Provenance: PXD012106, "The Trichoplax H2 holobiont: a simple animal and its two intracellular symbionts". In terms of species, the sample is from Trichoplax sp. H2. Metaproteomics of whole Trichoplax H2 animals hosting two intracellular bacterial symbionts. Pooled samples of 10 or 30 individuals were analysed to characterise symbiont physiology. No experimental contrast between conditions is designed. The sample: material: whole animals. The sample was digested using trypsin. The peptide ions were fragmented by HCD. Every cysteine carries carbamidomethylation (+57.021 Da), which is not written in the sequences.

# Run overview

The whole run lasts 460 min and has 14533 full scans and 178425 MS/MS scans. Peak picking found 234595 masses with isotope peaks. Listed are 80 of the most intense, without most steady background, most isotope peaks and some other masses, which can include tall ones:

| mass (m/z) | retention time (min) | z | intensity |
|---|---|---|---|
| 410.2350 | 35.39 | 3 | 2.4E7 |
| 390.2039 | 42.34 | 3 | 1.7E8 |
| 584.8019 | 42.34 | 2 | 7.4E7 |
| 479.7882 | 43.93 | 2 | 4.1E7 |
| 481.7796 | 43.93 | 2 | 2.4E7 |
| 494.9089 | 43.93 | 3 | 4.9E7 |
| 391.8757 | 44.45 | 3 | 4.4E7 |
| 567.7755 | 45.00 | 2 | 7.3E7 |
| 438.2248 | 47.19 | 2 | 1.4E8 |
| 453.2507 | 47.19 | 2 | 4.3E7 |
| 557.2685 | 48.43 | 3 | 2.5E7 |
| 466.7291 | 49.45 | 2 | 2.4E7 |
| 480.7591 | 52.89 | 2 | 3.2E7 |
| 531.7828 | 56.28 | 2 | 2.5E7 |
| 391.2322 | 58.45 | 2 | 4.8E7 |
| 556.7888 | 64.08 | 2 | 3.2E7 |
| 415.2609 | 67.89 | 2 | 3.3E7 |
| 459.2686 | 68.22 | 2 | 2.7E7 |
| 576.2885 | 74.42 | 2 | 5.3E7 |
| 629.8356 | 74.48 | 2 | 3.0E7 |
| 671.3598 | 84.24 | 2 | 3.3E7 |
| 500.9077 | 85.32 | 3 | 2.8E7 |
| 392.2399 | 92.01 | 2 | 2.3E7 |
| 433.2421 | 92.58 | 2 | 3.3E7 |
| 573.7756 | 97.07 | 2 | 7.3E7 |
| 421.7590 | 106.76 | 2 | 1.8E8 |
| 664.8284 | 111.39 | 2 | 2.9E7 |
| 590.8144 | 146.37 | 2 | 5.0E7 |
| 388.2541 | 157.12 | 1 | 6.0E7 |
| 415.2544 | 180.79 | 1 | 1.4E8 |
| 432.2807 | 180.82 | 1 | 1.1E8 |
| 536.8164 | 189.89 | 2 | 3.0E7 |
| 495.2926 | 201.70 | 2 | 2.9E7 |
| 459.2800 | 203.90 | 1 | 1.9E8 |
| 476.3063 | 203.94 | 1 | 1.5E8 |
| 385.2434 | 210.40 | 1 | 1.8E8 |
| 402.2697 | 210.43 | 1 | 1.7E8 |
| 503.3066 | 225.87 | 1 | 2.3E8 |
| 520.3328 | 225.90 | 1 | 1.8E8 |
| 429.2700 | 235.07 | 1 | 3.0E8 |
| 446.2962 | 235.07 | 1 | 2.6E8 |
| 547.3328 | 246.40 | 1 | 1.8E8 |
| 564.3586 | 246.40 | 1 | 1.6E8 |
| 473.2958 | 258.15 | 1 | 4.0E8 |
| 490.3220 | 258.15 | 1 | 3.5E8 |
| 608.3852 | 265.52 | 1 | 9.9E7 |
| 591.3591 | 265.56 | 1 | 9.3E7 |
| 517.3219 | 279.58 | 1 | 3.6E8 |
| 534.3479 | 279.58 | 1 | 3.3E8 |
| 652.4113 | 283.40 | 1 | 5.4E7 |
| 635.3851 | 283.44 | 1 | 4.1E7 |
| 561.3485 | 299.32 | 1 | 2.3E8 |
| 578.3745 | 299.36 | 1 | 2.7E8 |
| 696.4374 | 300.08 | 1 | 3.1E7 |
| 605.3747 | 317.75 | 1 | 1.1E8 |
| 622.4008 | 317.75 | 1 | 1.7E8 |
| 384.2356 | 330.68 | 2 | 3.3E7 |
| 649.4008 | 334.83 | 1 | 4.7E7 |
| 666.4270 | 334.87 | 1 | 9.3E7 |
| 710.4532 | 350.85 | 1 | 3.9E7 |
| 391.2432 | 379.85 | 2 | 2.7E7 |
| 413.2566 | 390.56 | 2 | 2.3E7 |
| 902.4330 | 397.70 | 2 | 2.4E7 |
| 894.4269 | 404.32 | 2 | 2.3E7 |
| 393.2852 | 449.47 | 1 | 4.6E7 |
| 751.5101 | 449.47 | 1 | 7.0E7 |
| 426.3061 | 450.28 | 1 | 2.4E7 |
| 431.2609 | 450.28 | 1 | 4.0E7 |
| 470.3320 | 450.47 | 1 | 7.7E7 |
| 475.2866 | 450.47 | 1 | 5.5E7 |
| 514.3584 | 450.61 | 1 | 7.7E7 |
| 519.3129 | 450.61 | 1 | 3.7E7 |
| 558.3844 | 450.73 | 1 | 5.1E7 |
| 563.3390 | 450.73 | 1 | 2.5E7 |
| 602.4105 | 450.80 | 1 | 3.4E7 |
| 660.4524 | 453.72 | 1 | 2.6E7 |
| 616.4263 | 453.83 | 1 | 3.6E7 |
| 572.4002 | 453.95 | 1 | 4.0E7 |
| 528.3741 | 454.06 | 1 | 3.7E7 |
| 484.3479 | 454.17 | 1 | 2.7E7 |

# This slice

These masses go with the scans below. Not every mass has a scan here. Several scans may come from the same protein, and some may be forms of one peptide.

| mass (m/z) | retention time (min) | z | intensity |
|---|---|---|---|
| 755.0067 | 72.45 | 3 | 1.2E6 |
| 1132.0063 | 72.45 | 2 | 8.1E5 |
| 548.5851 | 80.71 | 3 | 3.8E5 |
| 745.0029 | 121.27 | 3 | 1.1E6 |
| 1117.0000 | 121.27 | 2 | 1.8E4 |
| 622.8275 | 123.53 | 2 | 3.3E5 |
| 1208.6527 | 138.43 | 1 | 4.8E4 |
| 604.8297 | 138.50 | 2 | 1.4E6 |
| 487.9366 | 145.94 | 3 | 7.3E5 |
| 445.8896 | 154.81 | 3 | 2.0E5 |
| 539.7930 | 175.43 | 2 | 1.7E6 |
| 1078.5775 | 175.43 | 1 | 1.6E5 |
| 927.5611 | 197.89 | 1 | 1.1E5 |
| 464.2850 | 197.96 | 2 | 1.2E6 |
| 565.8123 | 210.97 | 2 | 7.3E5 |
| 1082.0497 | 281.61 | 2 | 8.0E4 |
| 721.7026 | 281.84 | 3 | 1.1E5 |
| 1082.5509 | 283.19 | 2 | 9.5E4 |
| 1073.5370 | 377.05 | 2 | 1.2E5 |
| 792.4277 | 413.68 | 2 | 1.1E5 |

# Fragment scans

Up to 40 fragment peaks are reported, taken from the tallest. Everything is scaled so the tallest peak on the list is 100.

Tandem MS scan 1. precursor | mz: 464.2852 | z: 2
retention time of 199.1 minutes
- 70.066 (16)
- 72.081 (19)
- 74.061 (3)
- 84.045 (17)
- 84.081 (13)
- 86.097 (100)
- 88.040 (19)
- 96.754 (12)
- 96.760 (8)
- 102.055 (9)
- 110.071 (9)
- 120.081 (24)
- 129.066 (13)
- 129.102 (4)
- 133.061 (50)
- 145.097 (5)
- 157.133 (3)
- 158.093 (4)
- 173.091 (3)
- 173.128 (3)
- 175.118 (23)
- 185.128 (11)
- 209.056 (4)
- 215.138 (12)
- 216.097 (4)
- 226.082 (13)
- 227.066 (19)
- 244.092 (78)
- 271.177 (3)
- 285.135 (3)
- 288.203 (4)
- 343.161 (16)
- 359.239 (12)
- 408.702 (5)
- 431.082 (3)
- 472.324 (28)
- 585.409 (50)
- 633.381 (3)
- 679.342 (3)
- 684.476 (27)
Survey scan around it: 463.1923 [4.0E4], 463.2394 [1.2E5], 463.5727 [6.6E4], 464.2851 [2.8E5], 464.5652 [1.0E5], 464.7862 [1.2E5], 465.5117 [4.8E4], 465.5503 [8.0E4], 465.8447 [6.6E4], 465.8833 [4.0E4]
Interpreted peaks: y1 at 175.118 | y2 at 288.203 | y3 at 359.239 | y4 at 472.324 | y5 at 585.409 | y6 at 684.476 | b2 at 244.092 | b3 at 343.161 | y1-NH3 at 158.093 | y2-NH3 at 271.177 | b2-H2O at 226.082 | b2-NH3 at 227.066 | a1 at 88.040 | a2 at 216.097 | int LA-CO at 157.133 | int LA at 185.128 | imm V at 72.081 | imm Q-NH3 at 84.045 | imm L/I at 86.097
Putative peptide: DQVLLALR
Assignment confidence: 99%
Other candidates: n/a
Protein: UV excision repair protein RAD23 (TRIADDRAFT_58050, B3S2J7, Trichoplax adhaerens)

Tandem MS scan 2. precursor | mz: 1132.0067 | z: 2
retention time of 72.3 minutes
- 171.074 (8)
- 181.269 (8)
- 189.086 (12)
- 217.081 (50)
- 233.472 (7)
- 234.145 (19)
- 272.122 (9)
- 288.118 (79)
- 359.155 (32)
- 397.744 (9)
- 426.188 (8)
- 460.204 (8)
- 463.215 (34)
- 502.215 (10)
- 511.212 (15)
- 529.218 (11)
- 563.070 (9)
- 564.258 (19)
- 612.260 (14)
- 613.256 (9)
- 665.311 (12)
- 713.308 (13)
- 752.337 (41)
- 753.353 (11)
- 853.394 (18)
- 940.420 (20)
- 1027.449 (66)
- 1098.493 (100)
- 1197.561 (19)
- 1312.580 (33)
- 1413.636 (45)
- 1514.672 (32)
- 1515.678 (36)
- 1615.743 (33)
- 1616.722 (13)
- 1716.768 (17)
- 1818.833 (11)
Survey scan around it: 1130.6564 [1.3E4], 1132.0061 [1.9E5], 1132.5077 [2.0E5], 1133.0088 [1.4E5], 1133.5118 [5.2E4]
Interpreted peaks: y2 at 234.145 | y5 at 463.215 | y6 at 564.258 | y7 at 665.311 | y8 at 752.337 | y9 at 853.394 | y10 at 940.420 | y11 at 1027.449 | y12 at 1098.493 | y13 at 1197.561 | y14 at 1312.580 | y15 at 1413.636 | y16 at 1514.672 | y17 at 1615.743 | y18 at 1716.768 | b2 at 217.081 | b3 at 288.118 | b4 at 359.155 | b6-H2O at 529.218 | a2 at 189.086 | int EAA at 272.122 | y16+i at 1515.678
Putative peptide: SEAASTTTTTDVASSTSTTGGDSK
Assignment confidence: 99%
Other candidates: n/a
Protein: UV excision repair protein RAD23 (TRIADDRAFT_58050, B3S2J7, Trichoplax adhaerens)

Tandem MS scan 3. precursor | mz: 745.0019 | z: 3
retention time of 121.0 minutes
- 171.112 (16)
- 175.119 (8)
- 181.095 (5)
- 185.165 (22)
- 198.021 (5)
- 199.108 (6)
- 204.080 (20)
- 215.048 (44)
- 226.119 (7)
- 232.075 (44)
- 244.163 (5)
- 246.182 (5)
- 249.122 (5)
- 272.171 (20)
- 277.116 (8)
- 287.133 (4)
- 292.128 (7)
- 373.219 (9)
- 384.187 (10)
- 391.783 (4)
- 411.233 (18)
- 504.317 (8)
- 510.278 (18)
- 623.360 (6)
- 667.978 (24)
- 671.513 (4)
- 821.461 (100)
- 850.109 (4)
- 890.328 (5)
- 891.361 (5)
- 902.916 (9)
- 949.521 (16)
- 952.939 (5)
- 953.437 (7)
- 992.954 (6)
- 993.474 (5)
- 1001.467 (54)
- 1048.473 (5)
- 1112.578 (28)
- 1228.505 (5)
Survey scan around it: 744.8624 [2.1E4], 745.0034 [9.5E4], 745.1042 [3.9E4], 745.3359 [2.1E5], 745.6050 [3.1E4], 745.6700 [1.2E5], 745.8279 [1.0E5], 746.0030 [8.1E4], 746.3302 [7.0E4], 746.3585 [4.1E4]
Interpreted peaks: y1 at 175.119 | y2 at 272.171 | y3 at 373.219 | y4 at 510.278 | y5 at 623.360 | y7 at 821.461 | y7^2 at 411.233 | y8 at 949.521 | y9 at 1112.578 | y16^2 at 952.939 | y17^2 at 1001.467 | y17^3 at 667.978 | b2 at 232.075 | y17-NH3^2 at 992.954 | a2 at 204.080 | int PT-CO at 171.112 | int PT-H2O at 181.095 | int PT at 199.108 | int QP at 226.119 | int TGQ at 287.133 | int YQ at 292.128 | int PTGQ at 384.187 | y16^2+i at 953.437
Putative peptide: ACPTGQCCSVYQPTLHTPR
Assignment confidence: 99%
Other candidates: n/a
Protein: Prokineticin domain-containing protein (TRIADDRAFT_64037, B3S063, Trichoplax adhaerens)

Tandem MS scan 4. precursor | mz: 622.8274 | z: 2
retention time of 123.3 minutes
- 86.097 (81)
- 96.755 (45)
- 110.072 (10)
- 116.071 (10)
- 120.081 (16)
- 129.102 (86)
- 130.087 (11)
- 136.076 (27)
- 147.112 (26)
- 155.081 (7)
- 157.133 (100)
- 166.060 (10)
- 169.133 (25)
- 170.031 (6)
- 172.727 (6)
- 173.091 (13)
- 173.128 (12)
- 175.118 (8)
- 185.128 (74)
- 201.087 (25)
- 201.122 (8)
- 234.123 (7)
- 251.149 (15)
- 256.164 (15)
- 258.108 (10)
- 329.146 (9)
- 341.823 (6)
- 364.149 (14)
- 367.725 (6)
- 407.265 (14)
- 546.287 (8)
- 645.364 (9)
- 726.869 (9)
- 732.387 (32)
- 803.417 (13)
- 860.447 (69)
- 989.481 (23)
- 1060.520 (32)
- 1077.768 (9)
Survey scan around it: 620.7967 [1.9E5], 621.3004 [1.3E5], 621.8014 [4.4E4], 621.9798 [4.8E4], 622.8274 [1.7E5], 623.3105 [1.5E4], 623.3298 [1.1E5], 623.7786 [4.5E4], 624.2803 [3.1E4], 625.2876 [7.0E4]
Interpreted peaks: y1 at 175.118 | y4 at 546.287 | y5 at 645.364 | y6 at 732.387 | y7 at 803.417 | y8 at 860.447 | y9 at 989.481 | y10 at 1060.520 | b2 at 185.128 | b3 at 256.164 | a2 at 157.133 | int AE-CO at 173.091 | int AE at 201.087 | int AEG at 258.108 | int AEGA at 329.146 | imm L/I at 86.097
Putative peptide: ALAEGASVEEIR
Assignment confidence: 99%
Other candidates: n/a
Protein: TBC1 domain family member 23 (TRIADDRAFT_30693, B3S7P0, Trichoplax adhaerens)

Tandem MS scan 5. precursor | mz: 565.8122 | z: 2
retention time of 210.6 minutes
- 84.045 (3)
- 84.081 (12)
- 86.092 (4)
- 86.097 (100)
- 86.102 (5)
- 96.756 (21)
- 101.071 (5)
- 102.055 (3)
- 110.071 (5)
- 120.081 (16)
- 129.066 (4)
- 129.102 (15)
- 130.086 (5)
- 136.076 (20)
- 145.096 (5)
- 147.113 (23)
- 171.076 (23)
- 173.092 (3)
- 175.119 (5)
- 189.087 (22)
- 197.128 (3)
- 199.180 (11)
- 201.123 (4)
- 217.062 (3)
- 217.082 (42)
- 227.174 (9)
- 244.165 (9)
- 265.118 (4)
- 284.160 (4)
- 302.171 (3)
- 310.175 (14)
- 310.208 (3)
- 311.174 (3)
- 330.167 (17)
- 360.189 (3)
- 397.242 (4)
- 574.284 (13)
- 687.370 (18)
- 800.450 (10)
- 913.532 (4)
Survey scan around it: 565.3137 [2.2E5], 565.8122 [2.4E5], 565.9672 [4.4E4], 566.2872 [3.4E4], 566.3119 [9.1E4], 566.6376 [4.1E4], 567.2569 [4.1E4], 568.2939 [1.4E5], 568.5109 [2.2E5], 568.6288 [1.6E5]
Interpreted peaks: no assignments
Putative peptide: no confident match

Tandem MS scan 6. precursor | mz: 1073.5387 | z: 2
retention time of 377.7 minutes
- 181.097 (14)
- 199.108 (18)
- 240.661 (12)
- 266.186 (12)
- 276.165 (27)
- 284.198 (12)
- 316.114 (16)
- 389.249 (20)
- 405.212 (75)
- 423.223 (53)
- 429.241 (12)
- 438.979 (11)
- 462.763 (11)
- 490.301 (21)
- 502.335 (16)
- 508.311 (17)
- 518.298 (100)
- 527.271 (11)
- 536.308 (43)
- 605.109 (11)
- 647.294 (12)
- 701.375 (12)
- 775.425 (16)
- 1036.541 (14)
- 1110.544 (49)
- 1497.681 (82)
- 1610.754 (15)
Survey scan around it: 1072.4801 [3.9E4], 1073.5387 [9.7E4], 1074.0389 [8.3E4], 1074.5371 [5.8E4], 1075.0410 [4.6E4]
Interpreted peaks: y2 at 276.165 | y3 at 389.249 | y4 at 502.335 | y7 at 775.425 | y10 at 1110.544 | y14 at 1497.681 | y15 at 1610.754 | b4 at 423.223 | b5 at 536.308 | b10 at 1036.541 | b4-H2O at 405.212 | b5-H2O at 518.298 | a5 at 508.311 | int PT-H2O at 181.097 | int PT at 199.108
Putative peptide: (pyro)-QLPTIISDNAGYDSADLITR
Assignment confidence: 90%
Other candidates: n/a
Protein: T-complex protein 1 subunit beta (TRIADDRAFT_61824, B3SC24, Trichoplax adhaerens)

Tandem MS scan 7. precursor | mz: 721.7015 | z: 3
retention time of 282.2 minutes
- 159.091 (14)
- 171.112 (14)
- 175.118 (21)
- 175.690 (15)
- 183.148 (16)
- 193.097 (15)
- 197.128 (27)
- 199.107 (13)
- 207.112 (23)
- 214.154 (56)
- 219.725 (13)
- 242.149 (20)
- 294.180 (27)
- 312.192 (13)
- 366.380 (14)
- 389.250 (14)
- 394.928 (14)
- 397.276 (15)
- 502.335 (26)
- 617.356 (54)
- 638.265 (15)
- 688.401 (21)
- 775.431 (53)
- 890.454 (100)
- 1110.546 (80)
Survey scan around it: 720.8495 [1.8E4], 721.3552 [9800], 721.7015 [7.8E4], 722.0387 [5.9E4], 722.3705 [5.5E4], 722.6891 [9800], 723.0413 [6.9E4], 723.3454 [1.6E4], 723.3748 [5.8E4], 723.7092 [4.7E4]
Against scan 6, the neutral mass is about 17.02 Da heavier. Shared peaks include scan 6's y3, y4, y7 and y10.
Interpreted peaks: y1 at 175.118 | y3 at 389.250 | y4 at 502.335 | y5 at 617.356 | y6 at 688.401 | y7 at 775.431 | y8 at 890.454 | y10 at 1110.546 | b2 at 242.149 | a2 at 214.154 | int PT-CO at 171.112 | int PT at 199.107 | int LPT-H2O at 294.180 | int LPT at 312.192
Putative peptide: QLPTIISDNAGYDSADLITR
Assignment confidence: 90%
Other candidates: n/a
Protein: T-complex protein 1 subunit beta (TRIADDRAFT_61824, B3SC24, Trichoplax adhaerens)

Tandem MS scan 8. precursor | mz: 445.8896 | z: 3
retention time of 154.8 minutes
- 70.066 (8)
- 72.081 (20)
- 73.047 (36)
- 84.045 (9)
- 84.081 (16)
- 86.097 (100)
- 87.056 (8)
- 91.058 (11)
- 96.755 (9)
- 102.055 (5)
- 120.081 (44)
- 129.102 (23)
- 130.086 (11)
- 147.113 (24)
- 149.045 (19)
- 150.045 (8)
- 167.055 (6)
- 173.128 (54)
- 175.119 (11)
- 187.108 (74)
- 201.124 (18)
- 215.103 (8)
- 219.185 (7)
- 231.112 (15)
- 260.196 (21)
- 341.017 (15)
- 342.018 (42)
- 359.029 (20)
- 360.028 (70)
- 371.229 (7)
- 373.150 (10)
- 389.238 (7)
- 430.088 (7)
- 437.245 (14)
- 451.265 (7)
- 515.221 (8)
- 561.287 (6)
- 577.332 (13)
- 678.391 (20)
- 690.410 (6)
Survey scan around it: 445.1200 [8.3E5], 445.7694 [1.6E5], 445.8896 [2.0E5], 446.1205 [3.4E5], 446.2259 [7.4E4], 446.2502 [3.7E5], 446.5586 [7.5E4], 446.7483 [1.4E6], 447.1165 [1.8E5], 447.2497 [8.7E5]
Interpreted peaks: y1 at 147.113 | y2 at 260.196 | y5 at 561.287 | b5 at 515.221 | y1-H2O at 129.102 | y1-NH3 at 130.086 | imm K-NH3 at 84.081 | imm L/I at 86.097 | imm F at 120.081
Putative peptide: DRGDAFLADDLK
Assignment confidence: 90%
Other candidates: n/a
Protein: UV excision repair protein RAD23 (TRIADDRAFT_58050, B3S2J7, Trichoplax adhaerens)

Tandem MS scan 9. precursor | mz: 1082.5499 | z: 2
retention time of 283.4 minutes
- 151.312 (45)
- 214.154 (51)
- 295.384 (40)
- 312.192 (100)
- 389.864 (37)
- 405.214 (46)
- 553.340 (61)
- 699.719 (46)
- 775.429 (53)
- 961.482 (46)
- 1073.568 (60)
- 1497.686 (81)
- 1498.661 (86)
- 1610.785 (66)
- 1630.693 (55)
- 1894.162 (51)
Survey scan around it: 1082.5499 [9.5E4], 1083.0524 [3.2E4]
Interpreted peaks: y7 at 775.429 | y14 at 1497.686 | y15 at 1610.785 | y18^2 at 961.482 | b5 at 553.340 | a2 at 214.154 | int LPT at 312.192
Putative peptide: QLPTIISDNAGYDSADLITR as its M+1 isotope
Assignment confidence: 60%
Other candidates: n/a
Protein: T-complex protein 1 subunit beta (TRIADDRAFT_61824, B3SC24, Trichoplax adhaerens), if the peptide is right

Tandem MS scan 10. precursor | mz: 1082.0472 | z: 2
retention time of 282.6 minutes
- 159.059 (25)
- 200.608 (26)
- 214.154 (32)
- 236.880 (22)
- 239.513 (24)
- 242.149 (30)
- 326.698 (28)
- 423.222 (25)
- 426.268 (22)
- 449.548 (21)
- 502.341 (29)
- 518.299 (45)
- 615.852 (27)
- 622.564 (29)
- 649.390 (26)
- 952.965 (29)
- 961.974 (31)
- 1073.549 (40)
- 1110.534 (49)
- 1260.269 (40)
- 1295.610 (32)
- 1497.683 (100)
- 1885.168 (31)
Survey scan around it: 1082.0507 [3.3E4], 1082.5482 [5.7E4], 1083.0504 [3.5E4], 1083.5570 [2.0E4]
Same neutral mass as scan 7, in a different charge state and at about the same time. Shared peaks include scan 7's b2, y4 and y10.
Interpreted peaks: y4 at 502.341 | y10 at 1110.534 | y12 at 1295.610 | y14 at 1497.683 | b2 at 242.149 | y18-NH3^2 at 952.965 | b4-NH3 at 423.222 | b6-NH3 at 649.390 | a2 at 214.154 | prec-NH3^2 at 1073.549
Putative peptide: QLPTIISDNAGYDSADLITR
Assignment confidence: 90%
Other candidates: n/a
Protein: T-complex protein 1 subunit beta (TRIADDRAFT_61824, B3SC24, Trichoplax adhaerens)

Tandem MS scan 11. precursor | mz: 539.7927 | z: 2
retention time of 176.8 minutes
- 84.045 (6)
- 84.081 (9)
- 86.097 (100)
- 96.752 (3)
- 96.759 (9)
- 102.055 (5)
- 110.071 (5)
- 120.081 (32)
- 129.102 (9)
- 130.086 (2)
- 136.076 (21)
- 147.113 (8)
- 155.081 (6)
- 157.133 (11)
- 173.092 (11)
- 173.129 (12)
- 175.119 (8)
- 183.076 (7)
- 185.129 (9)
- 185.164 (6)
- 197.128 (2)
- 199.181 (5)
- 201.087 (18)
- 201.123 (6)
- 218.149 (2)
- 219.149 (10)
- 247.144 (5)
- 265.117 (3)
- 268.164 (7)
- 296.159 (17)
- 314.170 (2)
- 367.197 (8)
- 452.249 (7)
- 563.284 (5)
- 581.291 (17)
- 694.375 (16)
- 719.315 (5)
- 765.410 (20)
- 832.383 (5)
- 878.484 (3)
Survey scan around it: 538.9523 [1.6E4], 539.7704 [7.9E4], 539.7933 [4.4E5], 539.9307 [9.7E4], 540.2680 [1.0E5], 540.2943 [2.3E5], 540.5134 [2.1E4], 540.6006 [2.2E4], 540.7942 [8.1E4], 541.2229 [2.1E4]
Interpreted peaks: y1 at 147.113 | y2 at 218.149 | y4 at 452.249 | y5 at 581.291 | y6 at 694.375 | y7 at 765.410 | b2 at 201.087 | b3 at 314.170 | y1-H2O at 129.102 | y1-NH3 at 130.086 | y2-NH3 at 201.123 | y5-H2O at 563.284 | b2-H2O at 183.076 | b3-H2O at 296.159 | b4-H2O at 367.197 | a1 at 102.055 | a2 at 173.092 | int AI-CO at 157.133 | int AI at 185.129 | imm E-H2O at 84.045 | imm K-NH3 at 84.081 | imm L/I at 86.097 | imm F at 120.081
Putative peptide: EAIAIESFAK
Assignment confidence: 99%
Other candidates: n/a
Protein: T-complex protein 1 subunit beta (TRIADDRAFT_61824, B3SC24, Trichoplax adhaerens)

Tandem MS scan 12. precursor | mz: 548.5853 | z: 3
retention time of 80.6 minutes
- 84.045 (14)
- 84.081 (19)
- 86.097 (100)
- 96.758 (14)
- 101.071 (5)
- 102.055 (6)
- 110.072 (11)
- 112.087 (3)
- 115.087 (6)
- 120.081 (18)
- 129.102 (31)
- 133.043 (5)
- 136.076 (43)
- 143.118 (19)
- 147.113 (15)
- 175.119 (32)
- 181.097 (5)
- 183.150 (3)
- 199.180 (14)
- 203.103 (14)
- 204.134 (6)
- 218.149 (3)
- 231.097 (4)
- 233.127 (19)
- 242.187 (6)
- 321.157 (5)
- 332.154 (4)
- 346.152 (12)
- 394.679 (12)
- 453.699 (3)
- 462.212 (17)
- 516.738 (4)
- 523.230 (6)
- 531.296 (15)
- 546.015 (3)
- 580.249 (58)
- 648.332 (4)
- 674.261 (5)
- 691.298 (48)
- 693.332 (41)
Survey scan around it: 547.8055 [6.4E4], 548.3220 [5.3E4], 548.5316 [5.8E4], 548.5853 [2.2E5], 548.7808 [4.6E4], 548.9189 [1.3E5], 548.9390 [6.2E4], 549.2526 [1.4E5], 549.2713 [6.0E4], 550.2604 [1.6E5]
Interpreted peaks: y1 at 175.119 | y4 at 523.230 | y5 at 580.249 | y6 at 693.332 | b5 at 691.298 | b5^2 at 346.152 | b6^2 at 394.679 | imm L/I at 86.097 | imm R-NH3 at 112.087 | imm C(cam) at 133.043 | imm Y at 136.076
Putative peptide: YCRPNPYLGSTCR
Assignment confidence: 99%
Other candidates: n/a
Protein: Prokineticin domain-containing protein (TRIADDRAFT_64037, B3S063, Trichoplax adhaerens)

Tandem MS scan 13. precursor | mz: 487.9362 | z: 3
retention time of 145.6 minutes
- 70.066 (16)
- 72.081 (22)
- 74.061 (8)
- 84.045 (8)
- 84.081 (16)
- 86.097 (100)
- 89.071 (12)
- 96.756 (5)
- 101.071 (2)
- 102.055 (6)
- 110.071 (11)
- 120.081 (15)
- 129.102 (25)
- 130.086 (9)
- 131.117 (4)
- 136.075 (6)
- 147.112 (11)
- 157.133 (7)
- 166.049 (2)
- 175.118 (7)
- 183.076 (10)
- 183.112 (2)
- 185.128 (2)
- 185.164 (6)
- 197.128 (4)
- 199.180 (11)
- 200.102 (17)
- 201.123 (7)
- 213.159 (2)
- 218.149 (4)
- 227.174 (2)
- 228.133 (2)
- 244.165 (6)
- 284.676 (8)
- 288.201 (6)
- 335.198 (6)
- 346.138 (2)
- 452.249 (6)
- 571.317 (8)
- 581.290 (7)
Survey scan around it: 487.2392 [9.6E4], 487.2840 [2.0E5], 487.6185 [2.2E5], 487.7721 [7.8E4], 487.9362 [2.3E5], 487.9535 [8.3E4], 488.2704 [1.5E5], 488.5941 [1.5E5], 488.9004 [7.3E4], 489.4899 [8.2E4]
Compared with scan 11, the neutral mass is about 383.22 Da heavier. The peaks in common include scan 11's y1, y2, y4 and y5.
Interpreted peaks: y1 at 147.112 | y1^2 at 74.061 | y2 at 218.149 | y3^2 at 183.112 | y4 at 452.249 | y5 at 581.290 | y1-H2O at 129.102 | y1-NH3 at 130.086 | y2-NH3 at 201.123 | a3 at 228.133 | int AI-CO at 157.133 | int AI at 185.128 | imm P at 70.066 | imm E-H2O at 84.045 | imm K-NH3 at 84.081 | imm L/I at 86.097 | imm E at 102.055 | imm F at 120.081
Putative peptide: TPGKEAIAIESFAK
Assignment confidence: 90%
Other candidates: n/a
Protein: T-complex protein 1 subunit beta (TRIADDRAFT_61824, B3SC24, Trichoplax adhaerens)

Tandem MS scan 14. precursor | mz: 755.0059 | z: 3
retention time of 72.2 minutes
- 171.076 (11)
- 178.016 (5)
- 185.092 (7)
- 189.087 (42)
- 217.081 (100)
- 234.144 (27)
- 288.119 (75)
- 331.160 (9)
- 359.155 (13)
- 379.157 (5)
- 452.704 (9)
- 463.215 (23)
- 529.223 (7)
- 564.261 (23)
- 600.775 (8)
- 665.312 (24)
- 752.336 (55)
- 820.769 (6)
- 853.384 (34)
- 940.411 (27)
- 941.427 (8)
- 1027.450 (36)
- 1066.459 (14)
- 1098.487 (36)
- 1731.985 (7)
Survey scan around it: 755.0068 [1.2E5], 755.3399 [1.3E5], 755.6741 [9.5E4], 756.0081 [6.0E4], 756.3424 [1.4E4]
The same neutral mass as scan 2, in a different charge state and at about the same time. Shared peaks include that scan's y5, y6, y7, y8, y9, y10, y11 and y12.
Interpreted peaks: y2 at 234.144 | y5 at 463.215 | y6 at 564.261 | y7 at 665.312 | y8 at 752.336 | y9 at 853.384 | y10 at 940.411 | y11 at 1027.450 | y12 at 1098.487 | b2 at 217.081 | b3 at 288.119 | b4 at 359.155 | b11 at 1066.459 | y3-H2O at 331.160 | b6-H2O at 529.223 | a2 at 189.087
Putative peptide: SEAASTTTTTDVASSTSTTGGDSK
Assignment confidence: 99%
Other candidates: n/a
Protein: UV excision repair protein RAD23 (TRIADDRAFT_58050, B3S2J7, Trichoplax adhaerens)

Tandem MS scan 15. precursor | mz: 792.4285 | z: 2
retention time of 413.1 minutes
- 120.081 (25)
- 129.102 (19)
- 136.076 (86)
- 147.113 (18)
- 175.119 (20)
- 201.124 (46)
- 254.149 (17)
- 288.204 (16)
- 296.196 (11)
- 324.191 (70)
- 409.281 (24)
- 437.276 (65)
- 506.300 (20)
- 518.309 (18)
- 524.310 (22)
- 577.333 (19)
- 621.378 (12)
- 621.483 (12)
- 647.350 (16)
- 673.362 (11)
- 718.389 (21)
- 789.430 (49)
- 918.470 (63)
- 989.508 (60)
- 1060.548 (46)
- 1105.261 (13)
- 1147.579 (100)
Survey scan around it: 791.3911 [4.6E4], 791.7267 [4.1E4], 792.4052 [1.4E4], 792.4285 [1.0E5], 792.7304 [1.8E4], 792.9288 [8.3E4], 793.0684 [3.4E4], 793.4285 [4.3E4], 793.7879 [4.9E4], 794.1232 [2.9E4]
Interpreted peaks: y1 at 175.119 | y2 at 288.204 | y4 at 518.309 | y5 at 647.350 | y6 at 718.389 | y7 at 789.430 | y8 at 918.470 | y9 at 989.508 | y10 at 1060.548 | y11 at 1147.579 | b3 at 324.191 | b4 at 437.276 | b5 at 524.310 | b5-H2O at 506.300 | b6-H2O at 577.333 | a3 at 296.196 | a4 at 409.281 | int IS at 201.124
Putative peptide: (pyro)-QIVISAAEAAEMVLR
Assignment confidence: 99%
Other candidates: n/a
Protein: T-complex protein 1 subunit beta (TRIADDRAFT_61824, B3SC24, Trichoplax adhaerens)

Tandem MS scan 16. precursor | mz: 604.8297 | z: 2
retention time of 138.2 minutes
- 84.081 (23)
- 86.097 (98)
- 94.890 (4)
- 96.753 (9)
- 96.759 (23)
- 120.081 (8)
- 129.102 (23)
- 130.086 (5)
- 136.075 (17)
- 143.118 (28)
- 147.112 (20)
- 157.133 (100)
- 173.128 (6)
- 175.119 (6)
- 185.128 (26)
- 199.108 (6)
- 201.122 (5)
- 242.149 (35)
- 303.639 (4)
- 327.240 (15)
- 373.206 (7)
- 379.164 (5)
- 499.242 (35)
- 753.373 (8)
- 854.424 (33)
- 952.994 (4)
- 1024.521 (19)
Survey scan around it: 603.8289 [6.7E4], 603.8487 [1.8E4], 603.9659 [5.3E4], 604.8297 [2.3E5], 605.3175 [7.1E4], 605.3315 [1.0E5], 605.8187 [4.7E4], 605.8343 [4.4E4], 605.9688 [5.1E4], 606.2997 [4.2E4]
Interpreted peaks: y1 at 147.112 | y6 at 753.373 | y7 at 854.424 | y9 at 1024.521 | b2 at 185.128 | b3 at 242.149 | y1-H2O at 129.102 | y1-NH3 at 130.086 | a2 at 157.133 | imm K-NH3 at 84.081 | imm L/I at 86.097 | imm Y at 136.075
Putative peptide: AIGITESYQVK
Assignment confidence: 99%
Other candidates: n/a
Protein: T-complex protein 1 subunit beta (TRIADDRAFT_61824, B3SC24, Trichoplax adhaerens)

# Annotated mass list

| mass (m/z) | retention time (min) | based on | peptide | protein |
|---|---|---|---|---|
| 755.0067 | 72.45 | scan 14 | SEAASTTTTTDVASSTSTTGGDSK | UV excision repair protein RAD23 (B3S2J7) |
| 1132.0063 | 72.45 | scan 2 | SEAASTTTTTDVASSTSTTGGDSK | UV excision repair protein RAD23 (B3S2J7) |
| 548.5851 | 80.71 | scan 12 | YCRPNPYLGSTCR | Prokineticin domain-containing protein (B3S063) |
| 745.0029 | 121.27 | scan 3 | ACPTGQCCSVYQPTLHTPR | Prokineticin domain-containing protein (B3S063) |
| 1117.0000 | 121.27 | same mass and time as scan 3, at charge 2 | ACPTGQCCSVYQPTLHTPR | Prokineticin domain-containing protein (B3S063) |
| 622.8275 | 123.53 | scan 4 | ALAEGASVEEIR | TBC1 domain family member 23 (B3S7P0) |
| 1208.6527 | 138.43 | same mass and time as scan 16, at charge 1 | AIGITESYQVK | T-complex protein 1 subunit beta (B3SC24) |
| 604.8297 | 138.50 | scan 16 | AIGITESYQVK | T-complex protein 1 subunit beta (B3SC24) |
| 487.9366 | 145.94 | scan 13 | TPGKEAIAIESFAK | T-complex protein 1 subunit beta (B3SC24) |
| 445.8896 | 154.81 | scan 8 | DRGDAFLADDLK | UV excision repair protein RAD23 (B3S2J7) |
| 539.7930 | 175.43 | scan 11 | EAIAIESFAK | T-complex protein 1 subunit beta (B3SC24) |
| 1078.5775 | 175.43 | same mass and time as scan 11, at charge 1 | EAIAIESFAK | T-complex protein 1 subunit beta (B3SC24) |
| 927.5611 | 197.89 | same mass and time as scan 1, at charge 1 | DQVLLALR | UV excision repair protein RAD23 (B3S2J7) |
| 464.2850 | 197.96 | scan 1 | DQVLLALR | UV excision repair protein RAD23 (B3S2J7) |
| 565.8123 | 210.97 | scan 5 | no label | - |
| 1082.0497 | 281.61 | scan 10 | QLPTIISDNAGYDSADLITR | T-complex protein 1 subunit beta (B3SC24) |
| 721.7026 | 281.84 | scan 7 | QLPTIISDNAGYDSADLITR | T-complex protein 1 subunit beta (B3SC24) |
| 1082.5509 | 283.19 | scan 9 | QLPTIISDNAGYDSADLITR as its M+1 isotope (uncertain) | T-complex protein 1 subunit beta (B3SC24), if the peptide is right |
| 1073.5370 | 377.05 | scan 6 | (pyro)-QLPTIISDNAGYDSADLITR | T-complex protein 1 subunit beta (B3SC24) |
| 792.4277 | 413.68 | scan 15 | (pyro)-QIVISAAEAAEMVLR | T-complex protein 1 subunit beta (B3SC24) |

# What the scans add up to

- Scans 1, 2, 8 and 14: 3 peptides of UV excision repair protein RAD23 (TRIADDRAFT_58050, B3S2J7, Trichoplax adhaerens). These scans cover residues 38-49, 97-120 and 173-180 of its 387 residues.
- Scans 3 and 12: 2 peptides of Prokineticin domain-containing protein (TRIADDRAFT_64037, B3S063, Trichoplax adhaerens). These scans cover residues 60-78 and 81-93 of its 197 residues.
- Scans 6, 7, 10, 11, 13, 15 and 16: 5 peptides of T-complex protein 1 subunit beta (TRIADDRAFT_61824, B3SC24, Trichoplax adhaerens). These scans cover residues 459-472, 476-495, 521-531 and 533-547 of its 593 residues. Scan 9 may belong here too.